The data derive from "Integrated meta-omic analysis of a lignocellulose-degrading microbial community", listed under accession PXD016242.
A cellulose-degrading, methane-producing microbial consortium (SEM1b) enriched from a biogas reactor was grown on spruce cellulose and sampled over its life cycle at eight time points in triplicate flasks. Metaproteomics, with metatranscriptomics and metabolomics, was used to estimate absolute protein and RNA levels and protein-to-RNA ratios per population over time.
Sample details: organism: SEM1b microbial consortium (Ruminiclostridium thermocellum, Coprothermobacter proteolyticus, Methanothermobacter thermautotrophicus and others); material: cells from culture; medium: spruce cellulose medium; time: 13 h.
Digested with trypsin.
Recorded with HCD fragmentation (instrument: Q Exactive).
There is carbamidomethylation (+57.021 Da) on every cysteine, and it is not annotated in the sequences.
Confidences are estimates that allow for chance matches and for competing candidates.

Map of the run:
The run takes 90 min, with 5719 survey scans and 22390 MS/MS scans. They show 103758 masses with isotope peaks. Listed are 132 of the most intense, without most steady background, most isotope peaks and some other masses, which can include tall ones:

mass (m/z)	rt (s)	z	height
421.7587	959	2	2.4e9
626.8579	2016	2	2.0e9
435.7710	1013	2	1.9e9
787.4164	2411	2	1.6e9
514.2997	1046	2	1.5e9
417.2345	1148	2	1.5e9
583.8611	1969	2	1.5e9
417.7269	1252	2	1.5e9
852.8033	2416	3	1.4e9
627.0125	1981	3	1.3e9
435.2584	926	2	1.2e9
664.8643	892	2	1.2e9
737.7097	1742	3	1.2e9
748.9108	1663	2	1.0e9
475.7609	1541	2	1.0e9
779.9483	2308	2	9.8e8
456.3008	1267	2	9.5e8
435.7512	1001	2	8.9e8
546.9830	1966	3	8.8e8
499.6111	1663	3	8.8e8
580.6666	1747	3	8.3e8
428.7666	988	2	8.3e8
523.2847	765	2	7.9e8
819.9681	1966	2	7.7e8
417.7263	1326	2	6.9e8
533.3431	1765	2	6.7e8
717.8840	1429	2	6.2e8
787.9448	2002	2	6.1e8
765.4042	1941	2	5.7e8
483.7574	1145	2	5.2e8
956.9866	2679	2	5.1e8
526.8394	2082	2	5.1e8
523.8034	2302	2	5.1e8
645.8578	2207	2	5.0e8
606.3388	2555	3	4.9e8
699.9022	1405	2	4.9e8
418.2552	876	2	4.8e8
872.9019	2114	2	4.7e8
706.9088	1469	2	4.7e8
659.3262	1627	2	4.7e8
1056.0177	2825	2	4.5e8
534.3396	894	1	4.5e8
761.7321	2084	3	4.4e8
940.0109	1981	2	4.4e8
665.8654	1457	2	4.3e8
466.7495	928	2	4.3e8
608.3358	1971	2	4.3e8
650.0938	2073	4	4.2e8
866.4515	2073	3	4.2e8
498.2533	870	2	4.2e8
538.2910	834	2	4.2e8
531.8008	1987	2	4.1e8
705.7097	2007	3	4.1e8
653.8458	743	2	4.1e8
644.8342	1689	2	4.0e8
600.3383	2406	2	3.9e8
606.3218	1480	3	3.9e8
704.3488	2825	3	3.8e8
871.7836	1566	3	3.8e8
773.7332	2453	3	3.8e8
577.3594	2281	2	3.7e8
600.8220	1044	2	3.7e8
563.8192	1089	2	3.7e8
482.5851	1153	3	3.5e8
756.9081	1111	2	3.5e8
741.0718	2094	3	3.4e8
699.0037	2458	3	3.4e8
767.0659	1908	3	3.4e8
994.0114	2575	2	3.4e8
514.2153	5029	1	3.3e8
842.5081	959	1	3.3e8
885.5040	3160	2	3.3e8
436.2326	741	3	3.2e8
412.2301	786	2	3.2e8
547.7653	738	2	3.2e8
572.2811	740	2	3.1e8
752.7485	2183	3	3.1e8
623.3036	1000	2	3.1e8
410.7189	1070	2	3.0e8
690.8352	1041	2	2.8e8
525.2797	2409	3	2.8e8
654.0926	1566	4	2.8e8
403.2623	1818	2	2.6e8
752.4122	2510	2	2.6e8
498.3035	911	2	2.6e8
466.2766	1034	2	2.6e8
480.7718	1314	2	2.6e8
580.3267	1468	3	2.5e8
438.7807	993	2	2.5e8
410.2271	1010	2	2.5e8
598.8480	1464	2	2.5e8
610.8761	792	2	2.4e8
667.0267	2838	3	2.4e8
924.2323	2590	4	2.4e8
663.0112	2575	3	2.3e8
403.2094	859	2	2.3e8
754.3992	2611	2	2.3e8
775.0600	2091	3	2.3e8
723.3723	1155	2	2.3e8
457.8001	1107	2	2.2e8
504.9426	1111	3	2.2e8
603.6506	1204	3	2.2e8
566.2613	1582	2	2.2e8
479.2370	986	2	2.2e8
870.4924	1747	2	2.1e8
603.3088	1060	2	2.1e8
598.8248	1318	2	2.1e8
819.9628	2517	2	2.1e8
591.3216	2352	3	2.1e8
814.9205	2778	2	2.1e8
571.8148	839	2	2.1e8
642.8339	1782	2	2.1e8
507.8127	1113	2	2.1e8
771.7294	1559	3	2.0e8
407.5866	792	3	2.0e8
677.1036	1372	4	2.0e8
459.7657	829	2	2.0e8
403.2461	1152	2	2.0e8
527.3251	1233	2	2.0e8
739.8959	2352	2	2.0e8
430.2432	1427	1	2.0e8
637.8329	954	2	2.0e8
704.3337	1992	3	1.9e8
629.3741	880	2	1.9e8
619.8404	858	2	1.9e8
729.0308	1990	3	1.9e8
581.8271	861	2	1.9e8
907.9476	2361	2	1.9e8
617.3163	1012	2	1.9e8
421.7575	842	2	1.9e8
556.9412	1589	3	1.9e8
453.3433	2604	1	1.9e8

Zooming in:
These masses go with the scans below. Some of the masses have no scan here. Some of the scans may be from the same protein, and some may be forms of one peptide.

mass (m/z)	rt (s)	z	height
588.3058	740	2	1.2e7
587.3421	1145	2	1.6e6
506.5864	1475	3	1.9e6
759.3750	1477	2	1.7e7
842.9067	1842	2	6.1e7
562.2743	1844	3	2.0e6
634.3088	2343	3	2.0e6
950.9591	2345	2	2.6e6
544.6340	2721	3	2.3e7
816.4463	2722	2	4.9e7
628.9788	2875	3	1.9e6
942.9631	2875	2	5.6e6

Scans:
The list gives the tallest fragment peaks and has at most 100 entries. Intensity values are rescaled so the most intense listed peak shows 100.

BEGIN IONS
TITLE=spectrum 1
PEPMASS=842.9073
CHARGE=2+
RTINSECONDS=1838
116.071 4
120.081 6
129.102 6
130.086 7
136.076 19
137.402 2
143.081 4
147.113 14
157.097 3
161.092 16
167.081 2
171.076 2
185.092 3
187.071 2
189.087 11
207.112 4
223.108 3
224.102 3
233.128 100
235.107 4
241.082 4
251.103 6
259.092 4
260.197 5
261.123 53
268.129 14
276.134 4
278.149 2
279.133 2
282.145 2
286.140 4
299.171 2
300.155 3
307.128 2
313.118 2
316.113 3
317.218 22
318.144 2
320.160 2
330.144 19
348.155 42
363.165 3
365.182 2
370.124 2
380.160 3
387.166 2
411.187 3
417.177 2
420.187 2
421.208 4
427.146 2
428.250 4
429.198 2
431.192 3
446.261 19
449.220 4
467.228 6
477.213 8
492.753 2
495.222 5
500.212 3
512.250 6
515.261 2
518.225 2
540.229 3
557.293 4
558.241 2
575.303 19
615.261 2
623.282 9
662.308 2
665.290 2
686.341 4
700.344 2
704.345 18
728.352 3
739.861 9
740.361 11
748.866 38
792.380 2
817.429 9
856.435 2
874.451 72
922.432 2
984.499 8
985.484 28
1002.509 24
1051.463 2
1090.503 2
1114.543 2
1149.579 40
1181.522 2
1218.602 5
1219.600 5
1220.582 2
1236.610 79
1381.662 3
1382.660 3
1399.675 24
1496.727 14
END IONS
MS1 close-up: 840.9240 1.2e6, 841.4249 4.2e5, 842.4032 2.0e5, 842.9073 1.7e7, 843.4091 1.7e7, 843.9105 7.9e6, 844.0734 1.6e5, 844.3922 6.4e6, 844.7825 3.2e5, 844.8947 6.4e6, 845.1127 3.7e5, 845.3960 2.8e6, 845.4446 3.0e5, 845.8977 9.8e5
Marked peaks:
147.113 → y1 +K
260.197 → y2 +L
317.218 → y3 +G
446.261 → y4 +E
575.303 → y5 +E
704.345 → y6 +E
817.429 → y7 +L
874.451 → y8 +G
1002.509 → y9 +Q
1149.579 → y10 +F
1236.610 → y11 +S
1399.675 → y12 +Y
700.344 → y12^2+
1496.727 → y13 +P
748.866 → y13^2+
792.380 → y14^2+ +S
189.087 → b2 +TS
286.140 → b3 +P
129.102 → y1-H2O
130.086 → y1-NH3
428.250 → y4-H2O
557.293 → y5-H2O
686.341 → y6-H2O
856.435 → y8-H2O
984.499 → y9-H2O
985.484 → y9-NH3
492.753 → y9-H2O^2+
1218.602 → y11-H2O
1381.662 → y12-H2O
739.861 → y13-H2O^2+
171.076 → b2-H2O
268.129 → b3-H2O
431.192 → b4-H2O
518.225 → b5-H2O
665.290 → b6-H2O
161.092 → a2
157.097 → int. SP-CO
167.081 → int. SP-H2O
185.092 → int. SP
187.071 → int. EG
207.112 → int. SF-CO
223.108 → int. YS-CO
233.128 → int. PY-CO
235.107 → int. SF
241.082 → int. EE-H2O
251.103 → int. YS
259.092 → int. EE
261.123 → int. PY
276.134 → int. FQ
282.145 → int. GLE-H2O
299.171 → int. QGL
300.155 → int. GLE
316.113 → int. EEG
330.144 → int. SPY-H2O
348.155 → int. SPY
363.165 → int. SFQ
420.187 → int. SFQG
429.198 → int. GLEE
495.222 → int. PYSF
623.282 → int. PYSFQ
120.081 → imm. F
136.076 → imm. Y
740.361 → y13-H2O^2+ isotope
1219.600 → y11-H2O isotope
1382.660 → y12-H2O isotope
Interpretation: TSPYSFQGLEEEGLK (confident)

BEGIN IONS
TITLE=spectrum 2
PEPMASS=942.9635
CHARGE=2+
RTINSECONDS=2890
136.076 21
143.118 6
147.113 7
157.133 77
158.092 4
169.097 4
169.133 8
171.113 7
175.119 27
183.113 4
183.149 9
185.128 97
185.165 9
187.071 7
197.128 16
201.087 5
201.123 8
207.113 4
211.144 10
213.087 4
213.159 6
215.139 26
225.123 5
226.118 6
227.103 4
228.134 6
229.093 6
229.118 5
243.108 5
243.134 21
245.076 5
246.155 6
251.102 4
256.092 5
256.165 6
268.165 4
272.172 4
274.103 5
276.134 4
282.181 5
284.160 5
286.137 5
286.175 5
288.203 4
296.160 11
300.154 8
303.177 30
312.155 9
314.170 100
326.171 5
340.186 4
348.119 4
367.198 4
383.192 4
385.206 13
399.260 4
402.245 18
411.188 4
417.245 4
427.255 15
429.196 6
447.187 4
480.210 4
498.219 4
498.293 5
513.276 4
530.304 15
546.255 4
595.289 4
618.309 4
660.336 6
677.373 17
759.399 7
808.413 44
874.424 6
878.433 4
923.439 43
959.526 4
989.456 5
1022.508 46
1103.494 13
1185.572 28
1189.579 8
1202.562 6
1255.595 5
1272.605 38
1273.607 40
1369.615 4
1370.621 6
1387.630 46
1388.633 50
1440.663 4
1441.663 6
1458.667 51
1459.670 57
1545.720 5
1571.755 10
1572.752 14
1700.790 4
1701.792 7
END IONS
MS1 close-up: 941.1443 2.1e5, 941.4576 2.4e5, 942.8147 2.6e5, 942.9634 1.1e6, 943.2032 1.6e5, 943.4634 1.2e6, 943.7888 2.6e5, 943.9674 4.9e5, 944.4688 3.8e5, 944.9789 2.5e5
Marked peaks:
175.119 → y1 +R
246.155 → y2 +A
303.177 → y3 +G
402.245 → y4 +V
530.304 → y5 +Q
677.373 → y6 +F
808.413 → y7 +M
923.439 → y8 +D
1022.508 → y9 +V
1185.572 → y10 +Y
1272.605 → y11 +S
1387.630 → y12 +D
1458.667 → y13 +A
1571.755 → y14 +I
1700.790 → y15 +E
185.128 → b2 +AI
314.170 → b3 +E
427.255 → b4 +I
498.293 → b5 +A
158.092 → y1-NH3
513.276 → y5-NH3
1369.615 → y12-H2O
1440.663 → y13-H2O
296.160 → b3-H2O
157.133 → a2
286.175 → a3
399.260 → a4
187.071 → int. AD
215.139 → int. IE-CO
225.123 → int. IE-H2O
228.134 → int. QV
243.134 → int. IE
251.102 → int. SY
256.092 → int. ADS-H2O
274.103 → int. ADS
276.134 → int. FQ
300.154 → int. IAD
429.196 → int. EIAD
136.076 → imm. Y
1273.607 → y11 isotope
1370.621 → y12-H2O isotope
1388.633 → y12 isotope
1441.663 → y13-H2O isotope
1459.670 → y13 isotope
1572.752 → y14 isotope
1701.792 → y15 isotope
Interpretation: AIEIADSYVDMFQVGAR (confident)

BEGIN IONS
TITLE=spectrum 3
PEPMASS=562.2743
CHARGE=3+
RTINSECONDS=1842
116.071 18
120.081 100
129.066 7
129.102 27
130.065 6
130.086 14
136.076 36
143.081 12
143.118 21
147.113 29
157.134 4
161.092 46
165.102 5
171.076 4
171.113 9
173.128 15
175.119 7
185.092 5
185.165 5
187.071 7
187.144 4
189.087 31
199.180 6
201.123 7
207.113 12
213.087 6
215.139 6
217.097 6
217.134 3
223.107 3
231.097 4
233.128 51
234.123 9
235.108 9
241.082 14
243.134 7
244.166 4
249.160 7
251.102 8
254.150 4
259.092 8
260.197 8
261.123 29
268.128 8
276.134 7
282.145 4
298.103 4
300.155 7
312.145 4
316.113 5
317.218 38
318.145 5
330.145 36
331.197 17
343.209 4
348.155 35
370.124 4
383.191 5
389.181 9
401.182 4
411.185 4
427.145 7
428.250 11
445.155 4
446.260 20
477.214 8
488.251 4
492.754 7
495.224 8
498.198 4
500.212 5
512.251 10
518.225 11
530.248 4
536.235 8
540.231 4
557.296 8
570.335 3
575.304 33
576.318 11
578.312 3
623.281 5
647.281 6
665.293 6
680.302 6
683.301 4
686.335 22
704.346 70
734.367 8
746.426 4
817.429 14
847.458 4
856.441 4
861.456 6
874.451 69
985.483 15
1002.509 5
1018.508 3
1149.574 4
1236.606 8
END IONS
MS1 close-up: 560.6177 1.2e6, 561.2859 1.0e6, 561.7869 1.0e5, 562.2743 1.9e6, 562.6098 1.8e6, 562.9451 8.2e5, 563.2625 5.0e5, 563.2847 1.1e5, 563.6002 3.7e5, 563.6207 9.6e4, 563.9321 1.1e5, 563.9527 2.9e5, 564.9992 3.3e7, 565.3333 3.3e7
The same neutral mass as scan 1, at another charge and at about the same time. The peaks in common include scan 1's y4, y5, y6, y7, y8, y9, y10 and y11.
Marked peaks:
147.113 → y1 +K
260.197 → y2 +L
317.218 → y3 +G
446.260 → y4 +E
575.304 → y5 +E
704.346 → y6 +E
817.429 → y7 +L
874.451 → y8 +G
1002.509 → y9 +Q
1149.574 → y10 +F
1236.606 → y11 +S
189.087 → b2 +TS
536.235 → b5 +PYS
683.301 → b6 +F
129.102 → y1-H2O
130.086 → y1-NH3
428.250 → y4-H2O
557.296 → y5-H2O
686.335 → y6-H2O
856.441 → y8-H2O
985.483 → y9-NH3
492.754 → y9-H2O^2+
171.076 → b2-H2O
268.128 → b3-H2O
518.225 → b5-H2O
665.293 → b6-H2O
161.092 → a2
143.118 → int. GL-CO
171.113 → int. GL
185.092 → int. SP
187.071 → int. EG
207.113 → int. SF-CO
215.139 → int. LE-CO
217.097 → int. SF-H2O
223.107 → int. YS-CO
231.097 → int. EE-CO
233.128 → int. PY-CO
235.108 → int. SF
241.082 → int. EE-H2O
243.134 → int. LE
251.102 → int. YS
259.092 → int. EE
261.123 → int. PY
276.134 → int. FQ
282.145 → int. GLE-H2O
298.103 → int. EEG-H2O
300.155 → int. GLE
316.113 → int. EEG
330.145 → int. SPY-H2O
348.155 → int. SPY
445.155 → int. EEEG
495.224 → int. PYSF
623.281 → int. PYSFQ
680.302 → int. PYSFQG
120.081 → imm. F
136.076 → imm. Y
Interpretation: TSPYSFQGLEEEGLK (confident)

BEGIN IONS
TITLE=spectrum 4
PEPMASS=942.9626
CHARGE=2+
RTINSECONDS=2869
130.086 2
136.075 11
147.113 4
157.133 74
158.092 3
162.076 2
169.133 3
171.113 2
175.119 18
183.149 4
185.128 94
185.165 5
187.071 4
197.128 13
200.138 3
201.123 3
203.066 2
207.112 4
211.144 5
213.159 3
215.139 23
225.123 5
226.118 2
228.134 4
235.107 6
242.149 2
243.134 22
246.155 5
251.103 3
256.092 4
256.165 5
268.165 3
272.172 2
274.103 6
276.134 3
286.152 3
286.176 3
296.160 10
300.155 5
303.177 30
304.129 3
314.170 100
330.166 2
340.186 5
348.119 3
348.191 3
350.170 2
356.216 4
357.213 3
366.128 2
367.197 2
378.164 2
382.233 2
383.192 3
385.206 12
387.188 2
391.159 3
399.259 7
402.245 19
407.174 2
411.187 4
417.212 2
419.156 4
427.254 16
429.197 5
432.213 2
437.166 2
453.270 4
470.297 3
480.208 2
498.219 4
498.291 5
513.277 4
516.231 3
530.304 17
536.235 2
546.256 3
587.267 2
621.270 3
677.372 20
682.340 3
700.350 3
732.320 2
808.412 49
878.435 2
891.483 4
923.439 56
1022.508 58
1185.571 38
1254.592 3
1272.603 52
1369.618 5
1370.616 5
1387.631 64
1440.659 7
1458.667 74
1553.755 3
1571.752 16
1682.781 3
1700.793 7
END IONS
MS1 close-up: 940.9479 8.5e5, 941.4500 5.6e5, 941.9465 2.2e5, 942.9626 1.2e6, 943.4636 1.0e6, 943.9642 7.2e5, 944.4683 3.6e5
The same precursor as scan 2 and at about the same time. Shared peaks include that scan's y8, y9, y10, y11, y12, y13, y14 and y15.
Marked peaks:
175.119 → y1 +R
246.155 → y2 +A
303.177 → y3 +G
402.245 → y4 +V
530.304 → y5 +Q
677.372 → y6 +F
808.412 → y7 +M
923.439 → y8 +D
1022.508 → y9 +V
1185.571 → y10 +Y
1272.603 → y11 +S
1387.631 → y12 +D
1458.667 → y13 +A
1571.752 → y14 +I
1700.793 → y15 +E
185.128 → b2 +AI
314.170 → b3 +E
427.254 → b4 +I
498.291 → b5 +A
700.350 → b7 +DS
158.092 → y1-NH3
286.152 → y3-NH3
513.277 → y5-NH3
1254.592 → y11-H2O
1369.618 → y12-H2O
1440.659 → y13-H2O
1682.781 → y15-H2O
296.160 → b3-H2O
682.340 → b7-H2O
157.133 → a2
286.176 → a3
399.259 → a4
470.297 → a5
187.071 → int. AD
200.138 → int. QV-CO
203.066 → int. DS
215.139 → int. IE-CO
225.123 → int. IE-H2O
228.134 → int. QV
243.134 → int. IE
251.103 → int. SY
256.092 → int. ADS-H2O
274.103 → int. ADS
276.134 → int. FQ
300.155 → int. IAD
348.119 → int. DSY-H2O
350.170 → int. SYV
356.216 → int. IEI
366.128 → int. DSY
378.164 → int. YVD
387.188 → int. IADS
407.174 → int. MFQ
429.197 → int. EIAD
437.166 → int. ADSY
136.075 → imm. Y
1370.616 → y12-H2O isotope
Interpretation: AIEIADSYVDMFQVGAR (confident)

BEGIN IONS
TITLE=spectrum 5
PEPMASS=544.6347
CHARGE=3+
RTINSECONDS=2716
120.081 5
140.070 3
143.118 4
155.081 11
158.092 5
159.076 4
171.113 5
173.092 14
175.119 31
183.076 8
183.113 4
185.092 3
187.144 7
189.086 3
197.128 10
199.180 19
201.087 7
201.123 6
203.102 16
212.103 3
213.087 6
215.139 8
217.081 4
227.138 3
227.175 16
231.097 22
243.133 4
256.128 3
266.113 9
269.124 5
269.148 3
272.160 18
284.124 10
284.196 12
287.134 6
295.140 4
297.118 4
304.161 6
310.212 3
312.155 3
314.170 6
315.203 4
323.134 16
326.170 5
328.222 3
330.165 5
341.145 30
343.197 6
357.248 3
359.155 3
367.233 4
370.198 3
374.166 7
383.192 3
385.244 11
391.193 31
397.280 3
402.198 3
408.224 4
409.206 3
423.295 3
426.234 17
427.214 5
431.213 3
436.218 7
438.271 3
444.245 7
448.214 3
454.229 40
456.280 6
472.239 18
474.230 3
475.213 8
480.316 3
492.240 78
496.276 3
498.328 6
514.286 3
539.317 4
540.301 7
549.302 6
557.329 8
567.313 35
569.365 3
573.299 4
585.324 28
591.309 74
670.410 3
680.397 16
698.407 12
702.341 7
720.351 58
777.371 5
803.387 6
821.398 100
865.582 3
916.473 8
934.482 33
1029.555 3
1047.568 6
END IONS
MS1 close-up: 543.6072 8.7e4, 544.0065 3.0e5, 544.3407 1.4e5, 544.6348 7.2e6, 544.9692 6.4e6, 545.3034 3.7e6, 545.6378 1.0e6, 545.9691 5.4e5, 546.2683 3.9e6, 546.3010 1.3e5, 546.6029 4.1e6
Marked peaks:
175.119 → y1 +R
304.161 → y2 +E
391.193 → y3 +S
492.240 → y4 +T
591.309 → y5 +V
720.351 → y6 +E
821.398 → y7 +T
934.482 → y8 +I
1047.568 → y9 +I
201.087 → b2 +EA
359.155 → b4 +TG
472.239 → b5 +L
585.324 → b6 +L
698.407 → b7 +I
158.092 → y1-NH3
287.134 → y2-NH3
374.166 → y3-NH3
474.230 → y4-H2O
475.213 → y4-NH3
573.299 → y5-H2O
702.341 → y6-H2O
803.387 → y7-H2O
402.198 → y7-H2O^2+
916.473 → y8-H2O
1029.555 → y9-H2O
183.076 → b2-H2O
284.124 → b3-H2O
341.145 → b4-H2O
454.229 → b5-H2O
567.313 → b6-H2O
680.397 → b7-H2O
173.092 → a2
444.245 → a5
557.329 → a6
670.410 → a7
143.118 → int. GL-CO
159.076 → int. TG
171.113 → int. GL
183.113 → int. VT-H2O
187.144 → int. IT-CO
189.086 → int. TS
197.128 → int. IT-H2O
199.180 → int. LL-CO
201.123 → int. VT
203.102 → int. TE-CO
213.087 → int. TE-H2O
215.139 → int. IT
217.081 → int. SE
227.175 → int. LL
231.097 → int. TE
272.160 → int. TGL
284.196 → int. GLL
310.212 → int. IIT-H2O
312.155 → int. TEV-H2O
328.222 → int. IIT
330.165 → int. TEV
343.197 → int. ATGL
385.244 → int. TGLL
397.280 → int. GLLI
431.213 → int. TEVT
Interpretation: EATGLLIITEVTSER (confident)

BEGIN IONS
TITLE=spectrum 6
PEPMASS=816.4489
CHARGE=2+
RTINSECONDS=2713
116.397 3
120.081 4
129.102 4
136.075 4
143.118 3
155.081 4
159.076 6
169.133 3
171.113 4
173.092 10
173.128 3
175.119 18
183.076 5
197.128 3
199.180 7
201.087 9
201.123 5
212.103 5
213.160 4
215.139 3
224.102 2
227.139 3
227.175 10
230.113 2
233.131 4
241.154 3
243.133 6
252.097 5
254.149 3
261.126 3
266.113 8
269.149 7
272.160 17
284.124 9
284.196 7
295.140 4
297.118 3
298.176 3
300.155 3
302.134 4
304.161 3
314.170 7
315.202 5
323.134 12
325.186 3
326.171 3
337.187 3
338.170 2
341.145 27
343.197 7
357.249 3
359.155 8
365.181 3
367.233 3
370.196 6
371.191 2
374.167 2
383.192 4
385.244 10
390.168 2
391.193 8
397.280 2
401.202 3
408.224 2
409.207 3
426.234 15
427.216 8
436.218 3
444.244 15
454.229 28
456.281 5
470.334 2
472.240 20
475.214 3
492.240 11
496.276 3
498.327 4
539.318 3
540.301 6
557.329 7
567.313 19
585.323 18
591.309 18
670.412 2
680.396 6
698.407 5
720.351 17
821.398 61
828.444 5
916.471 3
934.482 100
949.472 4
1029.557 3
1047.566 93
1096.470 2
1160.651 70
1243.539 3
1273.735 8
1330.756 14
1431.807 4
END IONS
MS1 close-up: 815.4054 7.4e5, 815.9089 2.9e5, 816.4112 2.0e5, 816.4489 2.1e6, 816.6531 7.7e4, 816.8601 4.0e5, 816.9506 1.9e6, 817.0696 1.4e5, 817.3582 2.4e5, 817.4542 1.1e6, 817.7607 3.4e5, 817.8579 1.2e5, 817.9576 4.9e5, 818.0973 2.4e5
The same neutral mass as scan 5, at another charge and at about the same time. Shared peaks include scan 5's y2, y3, y4, y5, y6, y7, y8 and y9.
Marked peaks:
175.119 → y1 +R
304.161 → y2 +E
391.193 → y3 +S
492.240 → y4 +T
591.309 → y5 +V
720.351 → y6 +E
821.398 → y7 +T
934.482 → y8 +I
1047.566 → y9 +I
1160.651 → y10 +L
1273.735 → y11 +L
1330.756 → y12 +G
1431.807 → y13 +T
201.087 → b2 +EA
302.134 → b3 +T
359.155 → b4 +G
472.240 → b5 +L
585.323 → b6 +L
698.407 → b7 +I
374.167 → y3-NH3
475.214 → y4-NH3
916.471 → y8-H2O
1029.557 → y9-H2O
183.076 → b2-H2O
284.124 → b3-H2O
341.145 → b4-H2O
454.229 → b5-H2O
567.313 → b6-H2O
680.396 → b7-H2O
173.092 → a2
444.244 → a5
557.329 → a6
670.412 → a7
143.118 → int. GL-CO
159.076 → int. TG
171.113 → int. GL
173.128 → int. VT-CO
197.128 → int. IT-H2O
199.180 → int. LL-CO
201.123 → int. VT
212.103 → int. ATG-H2O
215.139 → int. IT
227.175 → int. LL
230.113 → int. ATG
254.149 → int. TGL-H2O
272.160 → int. TGL
284.196 → int. GLL
343.197 → int. ATGL
385.244 → int. TGLL
397.280 → int. GLLI
Interpretation: EATGLLIITEVTSER (confident)

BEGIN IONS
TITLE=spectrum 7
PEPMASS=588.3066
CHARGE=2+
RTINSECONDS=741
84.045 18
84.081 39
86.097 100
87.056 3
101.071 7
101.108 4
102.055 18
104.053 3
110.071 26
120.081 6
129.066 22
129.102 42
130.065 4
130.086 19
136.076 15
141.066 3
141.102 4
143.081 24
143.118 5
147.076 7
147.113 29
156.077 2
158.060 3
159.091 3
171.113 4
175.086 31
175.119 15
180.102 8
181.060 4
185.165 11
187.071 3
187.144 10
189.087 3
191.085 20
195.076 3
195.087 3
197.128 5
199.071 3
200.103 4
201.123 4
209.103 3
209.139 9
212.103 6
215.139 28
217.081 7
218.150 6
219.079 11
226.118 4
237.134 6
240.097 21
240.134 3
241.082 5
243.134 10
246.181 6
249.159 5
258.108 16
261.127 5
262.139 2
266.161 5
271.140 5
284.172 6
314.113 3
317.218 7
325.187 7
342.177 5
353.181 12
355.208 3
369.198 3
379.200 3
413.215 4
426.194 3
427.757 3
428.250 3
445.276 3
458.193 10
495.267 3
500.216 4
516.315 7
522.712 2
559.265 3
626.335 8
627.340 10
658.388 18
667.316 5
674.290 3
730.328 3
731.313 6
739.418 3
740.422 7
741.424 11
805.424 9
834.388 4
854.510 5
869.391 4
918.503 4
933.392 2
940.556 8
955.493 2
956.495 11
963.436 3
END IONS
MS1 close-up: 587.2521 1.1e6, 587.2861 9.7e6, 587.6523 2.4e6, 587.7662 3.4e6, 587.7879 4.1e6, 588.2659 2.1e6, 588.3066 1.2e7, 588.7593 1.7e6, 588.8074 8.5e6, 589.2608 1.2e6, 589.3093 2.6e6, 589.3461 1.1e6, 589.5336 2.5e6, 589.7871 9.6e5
Marked peaks:
147.113 → y1 +K
246.181 → y2 +V
317.218 → y3 +A
445.276 → y4 +Q
516.315 → y5 +A
658.388 → y7 +AA
805.424 → y8 +M[Oxidation]
918.503 → y9 +I
258.108 → b2 +EQ
129.102 → y1-H2O
130.086 → y1-NH3
428.250 → y4-NH3
741.424 → y8-CH4SO
854.510 → y9-CH4SO
240.097 → b2-H2O
241.082 → b2-NH3
353.181 → b3-H2O
500.216 → b4-H2O
102.055 → a1
271.140 → int. AAQ
342.177 → int. AAAQ
84.045 → imm. E-H2O
84.081 → imm. K-NH3
86.097 → imm. L/I
101.071 → imm. Q
101.108 → imm. K
104.053 → imm. M
Interpretation: EQIM[Oxidation]AAAQAVK (confident)

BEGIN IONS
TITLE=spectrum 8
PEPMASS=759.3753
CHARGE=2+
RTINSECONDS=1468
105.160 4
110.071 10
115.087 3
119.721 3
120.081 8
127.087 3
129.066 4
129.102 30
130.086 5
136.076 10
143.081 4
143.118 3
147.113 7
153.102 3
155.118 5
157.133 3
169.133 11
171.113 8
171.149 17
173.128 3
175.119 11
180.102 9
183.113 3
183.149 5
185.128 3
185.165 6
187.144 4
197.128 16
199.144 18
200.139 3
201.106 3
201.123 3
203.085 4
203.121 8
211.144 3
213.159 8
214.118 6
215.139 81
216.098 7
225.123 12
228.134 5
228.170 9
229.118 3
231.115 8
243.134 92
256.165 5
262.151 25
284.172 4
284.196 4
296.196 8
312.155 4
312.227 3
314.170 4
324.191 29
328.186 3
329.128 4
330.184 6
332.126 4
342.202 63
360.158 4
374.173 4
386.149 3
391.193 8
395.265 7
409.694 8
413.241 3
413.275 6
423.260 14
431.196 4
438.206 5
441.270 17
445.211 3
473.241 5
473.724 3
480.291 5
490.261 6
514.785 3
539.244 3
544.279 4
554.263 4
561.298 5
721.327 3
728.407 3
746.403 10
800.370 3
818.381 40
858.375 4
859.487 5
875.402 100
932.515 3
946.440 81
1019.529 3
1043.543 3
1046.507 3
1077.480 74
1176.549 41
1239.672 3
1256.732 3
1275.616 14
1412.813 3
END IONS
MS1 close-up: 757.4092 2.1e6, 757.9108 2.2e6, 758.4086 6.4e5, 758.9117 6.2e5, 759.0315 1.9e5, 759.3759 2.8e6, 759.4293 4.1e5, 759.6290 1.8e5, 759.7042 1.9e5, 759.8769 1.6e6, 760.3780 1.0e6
Marked peaks:
175.119 → y1 +R
262.151 → y2 +S
391.193 → y3 +E
490.261 → y4 +V
561.298 → y5 +A
721.327 → y6 +C
818.381 → y7 +P
409.694 → y7^2+
875.402 → y8 +G
438.206 → y8^2+
946.440 → y9 +A
473.724 → y9^2+
1077.480 → y10 +M
539.244 → y10^2+
1176.549 → y11 +V
1275.616 → y12 +V
243.134 → b2 +EI
342.202 → b3 +V
441.270 → b4 +V
800.370 → y7-H2O
858.375 → y8-NH3
225.123 → b2-H2O
324.191 → b3-H2O
423.260 → b4-H2O
215.139 → a2
413.275 → a4
129.066 → int. AG
143.118 → int. AV-CO
171.113 → int. AV
171.149 → int. VV-CO
185.165 → int. IV-CO
199.144 → int. VV
201.123 → int. VE-CO
203.085 → int. MA
203.121 → int. VM-CO
213.159 → int. IV
229.118 → int. VE
231.115 → int. VM
312.227 → int. IVV
329.128 → int. PCA
330.184 → int. VVM
386.149 → int. AGPC
Interpretation: EIVVMAGPCAVESR (confident)

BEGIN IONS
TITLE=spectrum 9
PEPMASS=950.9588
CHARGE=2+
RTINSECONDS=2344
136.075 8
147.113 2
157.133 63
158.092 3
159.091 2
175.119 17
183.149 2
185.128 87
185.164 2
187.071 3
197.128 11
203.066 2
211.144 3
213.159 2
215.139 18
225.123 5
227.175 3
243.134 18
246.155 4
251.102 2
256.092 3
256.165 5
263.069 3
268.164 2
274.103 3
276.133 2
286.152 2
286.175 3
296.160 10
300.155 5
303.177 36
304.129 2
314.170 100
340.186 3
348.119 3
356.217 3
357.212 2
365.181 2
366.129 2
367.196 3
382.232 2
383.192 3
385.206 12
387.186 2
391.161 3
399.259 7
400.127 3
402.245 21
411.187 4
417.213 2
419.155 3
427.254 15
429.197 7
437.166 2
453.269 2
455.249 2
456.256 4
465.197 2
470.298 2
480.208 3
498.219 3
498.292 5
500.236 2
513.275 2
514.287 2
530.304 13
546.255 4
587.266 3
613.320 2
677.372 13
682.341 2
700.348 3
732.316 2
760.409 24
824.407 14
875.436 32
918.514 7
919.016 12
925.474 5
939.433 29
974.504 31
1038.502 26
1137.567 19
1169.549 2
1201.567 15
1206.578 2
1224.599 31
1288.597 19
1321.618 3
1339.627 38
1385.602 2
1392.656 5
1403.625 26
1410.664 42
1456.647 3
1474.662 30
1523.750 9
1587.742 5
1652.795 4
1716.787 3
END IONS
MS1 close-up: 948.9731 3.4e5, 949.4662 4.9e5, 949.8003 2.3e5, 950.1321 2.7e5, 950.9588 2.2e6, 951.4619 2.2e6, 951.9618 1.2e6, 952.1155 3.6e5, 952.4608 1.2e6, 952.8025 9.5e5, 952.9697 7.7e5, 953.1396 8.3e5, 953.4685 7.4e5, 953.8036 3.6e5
Against scan 2, this peptide measures about 15.99 Da heavier. Recurring here: scan 2's b4, b5, y1, y2, y3, y4, y5 and y6. Moved by the same mass: scan 2's y7 to 824.407, y8 to 939.433, y9 to 1038.502, y10 to 1201.567, y11 to 1288.597.
Marked peaks:
175.119 → y1 +R
246.155 → y2 +A
303.177 → y3 +G
402.245 → y4 +V
530.304 → y5 +Q
677.372 → y6 +F
824.407 → y7 +M[Oxidation]
939.433 → y8 +D
1038.502 → y9 +V
1201.567 → y10 +Y
1288.597 → y11 +S
1403.625 → y12 +D
1474.662 → y13 +A
1587.742 → y14 +I
1716.787 → y15 +E
185.128 → b2 +AI
314.170 → b3 +E
427.254 → b4 +I
498.292 → b5 +A
613.320 → b6 +D
700.348 → b7 +S
158.092 → y1-NH3
286.152 → y3-NH3
513.275 → y5-NH3
760.409 → y7-CH4SO
875.436 → y8-CH4SO
974.504 → y9-CH4SO
1137.567 → y10-CH4SO
1224.599 → y11-CH4SO
1339.627 → y12-CH4SO
1385.602 → y12-H2O
1410.664 → y13-CH4SO
1456.647 → y13-H2O
1523.750 → y14-CH4SO
1652.795 → y15-CH4SO
296.160 → b3-H2O
682.341 → b7-H2O
157.133 → a2
286.175 → a3
399.259 → a4
470.298 → a5
187.071 → int. AD
203.066 → int. DS
215.139 → int. IE-CO
225.123 → int. IE-H2O
243.134 → int. IE
251.102 → int. SY
256.092 → int. ADS-H2O
263.069 → int. DM[Oxidation]
274.103 → int. ADS
276.133 → int. FQ
300.155 → int. IAD
348.119 → int. DSY-H2O
356.217 → int. IEI
366.129 → int. DSY
387.186 → int. IADS
429.197 → int. EIAD
437.166 → int. ADSY
465.197 → int. DSYV
136.075 → imm. Y
Interpretation: AIEIADSYVDM[Oxidation]FQVGAR (confident)

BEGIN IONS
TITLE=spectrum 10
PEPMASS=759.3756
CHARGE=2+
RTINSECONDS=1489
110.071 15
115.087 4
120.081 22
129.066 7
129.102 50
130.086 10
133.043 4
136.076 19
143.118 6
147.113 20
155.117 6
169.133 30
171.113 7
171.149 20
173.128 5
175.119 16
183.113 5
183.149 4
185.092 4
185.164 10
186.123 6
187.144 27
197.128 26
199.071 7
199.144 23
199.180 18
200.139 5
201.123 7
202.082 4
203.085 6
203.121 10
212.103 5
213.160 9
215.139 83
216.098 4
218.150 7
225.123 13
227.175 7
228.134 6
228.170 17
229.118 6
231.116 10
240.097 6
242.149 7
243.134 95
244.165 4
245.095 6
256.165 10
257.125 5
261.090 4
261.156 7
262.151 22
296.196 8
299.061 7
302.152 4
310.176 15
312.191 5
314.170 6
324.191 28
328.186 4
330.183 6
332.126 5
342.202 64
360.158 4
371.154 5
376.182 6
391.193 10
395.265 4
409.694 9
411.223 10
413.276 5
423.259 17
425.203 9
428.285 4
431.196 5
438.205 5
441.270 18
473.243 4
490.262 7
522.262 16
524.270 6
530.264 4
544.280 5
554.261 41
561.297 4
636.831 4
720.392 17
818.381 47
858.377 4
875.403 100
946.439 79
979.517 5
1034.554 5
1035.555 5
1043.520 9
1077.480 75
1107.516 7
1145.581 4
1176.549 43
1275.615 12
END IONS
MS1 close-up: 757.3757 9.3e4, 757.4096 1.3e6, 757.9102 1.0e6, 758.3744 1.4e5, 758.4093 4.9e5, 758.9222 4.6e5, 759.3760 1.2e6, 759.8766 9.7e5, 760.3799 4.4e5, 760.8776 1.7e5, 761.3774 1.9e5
Same precursor as scan 8 and at about the same time. The peaks in common include that scan's y7, y7^2+, y8, y8^2+, y9, y10, y11 and y12.
Marked peaks:
175.119 → y1 +R
262.151 → y2 +S
391.193 → y3 +E
490.262 → y4 +V
561.297 → y5 +A
818.381 → y7 +PC
409.694 → y7^2+
875.403 → y8 +G
438.205 → y8^2+
946.439 → y9 +A
1077.480 → y10 +M
1176.549 → y11 +V
1275.615 → y12 +V
243.134 → b2 +EI
342.202 → b3 +V
441.270 → b4 +V
858.377 → y8-NH3
225.123 → b2-H2O
324.191 → b3-H2O
423.259 → b4-H2O
215.139 → a2
413.276 → a4
129.066 → int. AG
143.118 → int. AV-CO
171.113 → int. AV
171.149 → int. VV-CO
185.164 → int. IV-CO
199.144 → int. VV
201.123 → int. VE-CO
203.085 → int. MA
203.121 → int. VM-CO
213.160 → int. IV
229.118 → int. VE
231.116 → int. VM
302.152 → int. VMA
330.183 → int. VVM
133.043 → imm. C(cam)
Interpretation: EIVVMAGPCAVESR (confident)

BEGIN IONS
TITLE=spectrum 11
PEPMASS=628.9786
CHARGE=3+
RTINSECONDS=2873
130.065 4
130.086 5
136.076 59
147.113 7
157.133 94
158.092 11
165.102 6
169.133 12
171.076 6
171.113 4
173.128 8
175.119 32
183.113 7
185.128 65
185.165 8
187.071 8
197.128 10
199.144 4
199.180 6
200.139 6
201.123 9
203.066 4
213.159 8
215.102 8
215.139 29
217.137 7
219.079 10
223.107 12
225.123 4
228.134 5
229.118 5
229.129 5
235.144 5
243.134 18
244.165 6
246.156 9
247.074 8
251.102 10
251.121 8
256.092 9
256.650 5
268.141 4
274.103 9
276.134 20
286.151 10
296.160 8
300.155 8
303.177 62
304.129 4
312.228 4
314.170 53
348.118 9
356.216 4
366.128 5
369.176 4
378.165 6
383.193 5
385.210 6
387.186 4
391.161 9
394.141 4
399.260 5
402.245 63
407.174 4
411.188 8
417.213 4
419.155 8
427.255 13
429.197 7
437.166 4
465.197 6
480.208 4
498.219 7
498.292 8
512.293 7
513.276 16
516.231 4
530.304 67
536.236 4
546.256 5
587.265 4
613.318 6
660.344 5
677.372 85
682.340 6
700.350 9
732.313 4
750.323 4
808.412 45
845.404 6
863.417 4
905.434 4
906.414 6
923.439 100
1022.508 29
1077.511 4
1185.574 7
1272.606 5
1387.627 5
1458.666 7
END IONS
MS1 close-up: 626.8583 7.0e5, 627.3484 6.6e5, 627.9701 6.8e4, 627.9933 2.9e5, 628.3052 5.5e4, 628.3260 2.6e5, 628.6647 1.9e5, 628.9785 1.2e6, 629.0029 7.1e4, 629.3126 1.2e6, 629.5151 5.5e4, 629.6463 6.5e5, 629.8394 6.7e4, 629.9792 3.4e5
Same neutral mass as scan 2, at another charge and at about the same time. The peaks in common include scan 2's y6, y7, y8, y9, y10, y11, y12 and y13.
Marked peaks:
175.119 → y1 +R
246.156 → y2 +A
303.177 → y3 +G
402.245 → y4 +V
530.304 → y5 +Q
677.372 → y6 +F
808.412 → y7 +M
923.439 → y8 +D
1022.508 → y9 +V
1185.574 → y10 +Y
1272.606 → y11 +S
1387.627 → y12 +D
1458.666 → y13 +A
185.128 → b2 +AI
314.170 → b3 +E
427.255 → b4 +I
498.292 → b5 +A
613.318 → b6 +D
700.350 → b7 +S
863.417 → b8 +Y
1077.511 → b10 +VD
158.092 → y1-NH3
229.129 → y2-NH3
286.151 → y3-NH3
513.276 → y5-NH3
660.344 → y6-NH3
905.434 → y8-H2O
906.414 → y8-NH3
296.160 → b3-H2O
682.340 → b7-H2O
845.404 → b8-H2O
157.133 → a2
399.260 → a4
187.071 → int. AD
200.139 → int. QV-CO
203.066 → int. DS
215.102 → int. VD
215.139 → int. IE-CO
219.079 → int. DM-CO
223.107 → int. SY-CO
225.123 → int. IE-H2O
228.134 → int. QV
243.134 → int. IE
247.074 → int. DM
251.102 → int. SY
256.092 → int. ADS-H2O
274.103 → int. ADS
276.134 → int. FQ
300.155 → int. IAD
348.118 → int. DSY-H2O
356.216 → int. IEI
366.128 → int. DSY
378.165 → int. YVD
387.186 → int. IADS
394.141 → int. DMF
407.174 → int. MFQ
429.197 → int. EIAD
437.166 → int. ADSY
465.197 → int. DSYV
136.076 → imm. Y
Interpretation: AIEIADSYVDMFQVGAR (confident)

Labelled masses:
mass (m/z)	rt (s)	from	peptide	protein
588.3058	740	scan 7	EQIM[Oxidation]AAAQAVK	Phospho-2-dehydro-3-deoxyheptonate aldolase (A3DGD7)
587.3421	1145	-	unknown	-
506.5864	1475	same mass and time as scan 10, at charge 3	EIVVMAGPCAVESR	Phospho-2-dehydro-3-deoxyheptonate aldolase (A3DGD7)
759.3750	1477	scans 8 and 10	EIVVMAGPCAVESR	Phospho-2-dehydro-3-deoxyheptonate aldolase (A3DGD7)
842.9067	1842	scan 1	TSPYSFQGLEEEGLK	Phospho-2-dehydro-3-deoxyheptonate aldolase (A3DGD7)
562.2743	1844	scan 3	TSPYSFQGLEEEGLK	Phospho-2-dehydro-3-deoxyheptonate aldolase (A3DGD7)
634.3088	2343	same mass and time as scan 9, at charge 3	AIEIADSYVDM[Oxidation]FQVGAR	Phospho-2-dehydro-3-deoxyheptonate aldolase (A3DGD7)
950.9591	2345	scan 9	AIEIADSYVDM[Oxidation]FQVGAR	Phospho-2-dehydro-3-deoxyheptonate aldolase (A3DGD7)
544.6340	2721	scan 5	EATGLLIITEVTSER	Phospho-2-dehydro-3-deoxyheptonate aldolase (A3DGD7)
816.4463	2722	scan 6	EATGLLIITEVTSER	Phospho-2-dehydro-3-deoxyheptonate aldolase (A3DGD7)
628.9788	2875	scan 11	AIEIADSYVDMFQVGAR	Phospho-2-dehydro-3-deoxyheptonate aldolase (A3DGD7)
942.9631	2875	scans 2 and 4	AIEIADSYVDMFQVGAR	Phospho-2-dehydro-3-deoxyheptonate aldolase (A3DGD7)

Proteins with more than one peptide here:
- Scans 1, 2, 3, 4, 5, 6, 7, 8, 9, 10 and 11: 5 peptides of Phospho-2-dehydro-3-deoxyheptonate aldolase (Cthe_1795, A3DGD7, Acetivibrio thermocellus). These scans cover residues 94-118, 134-148 and 155-186 of its 341 residues.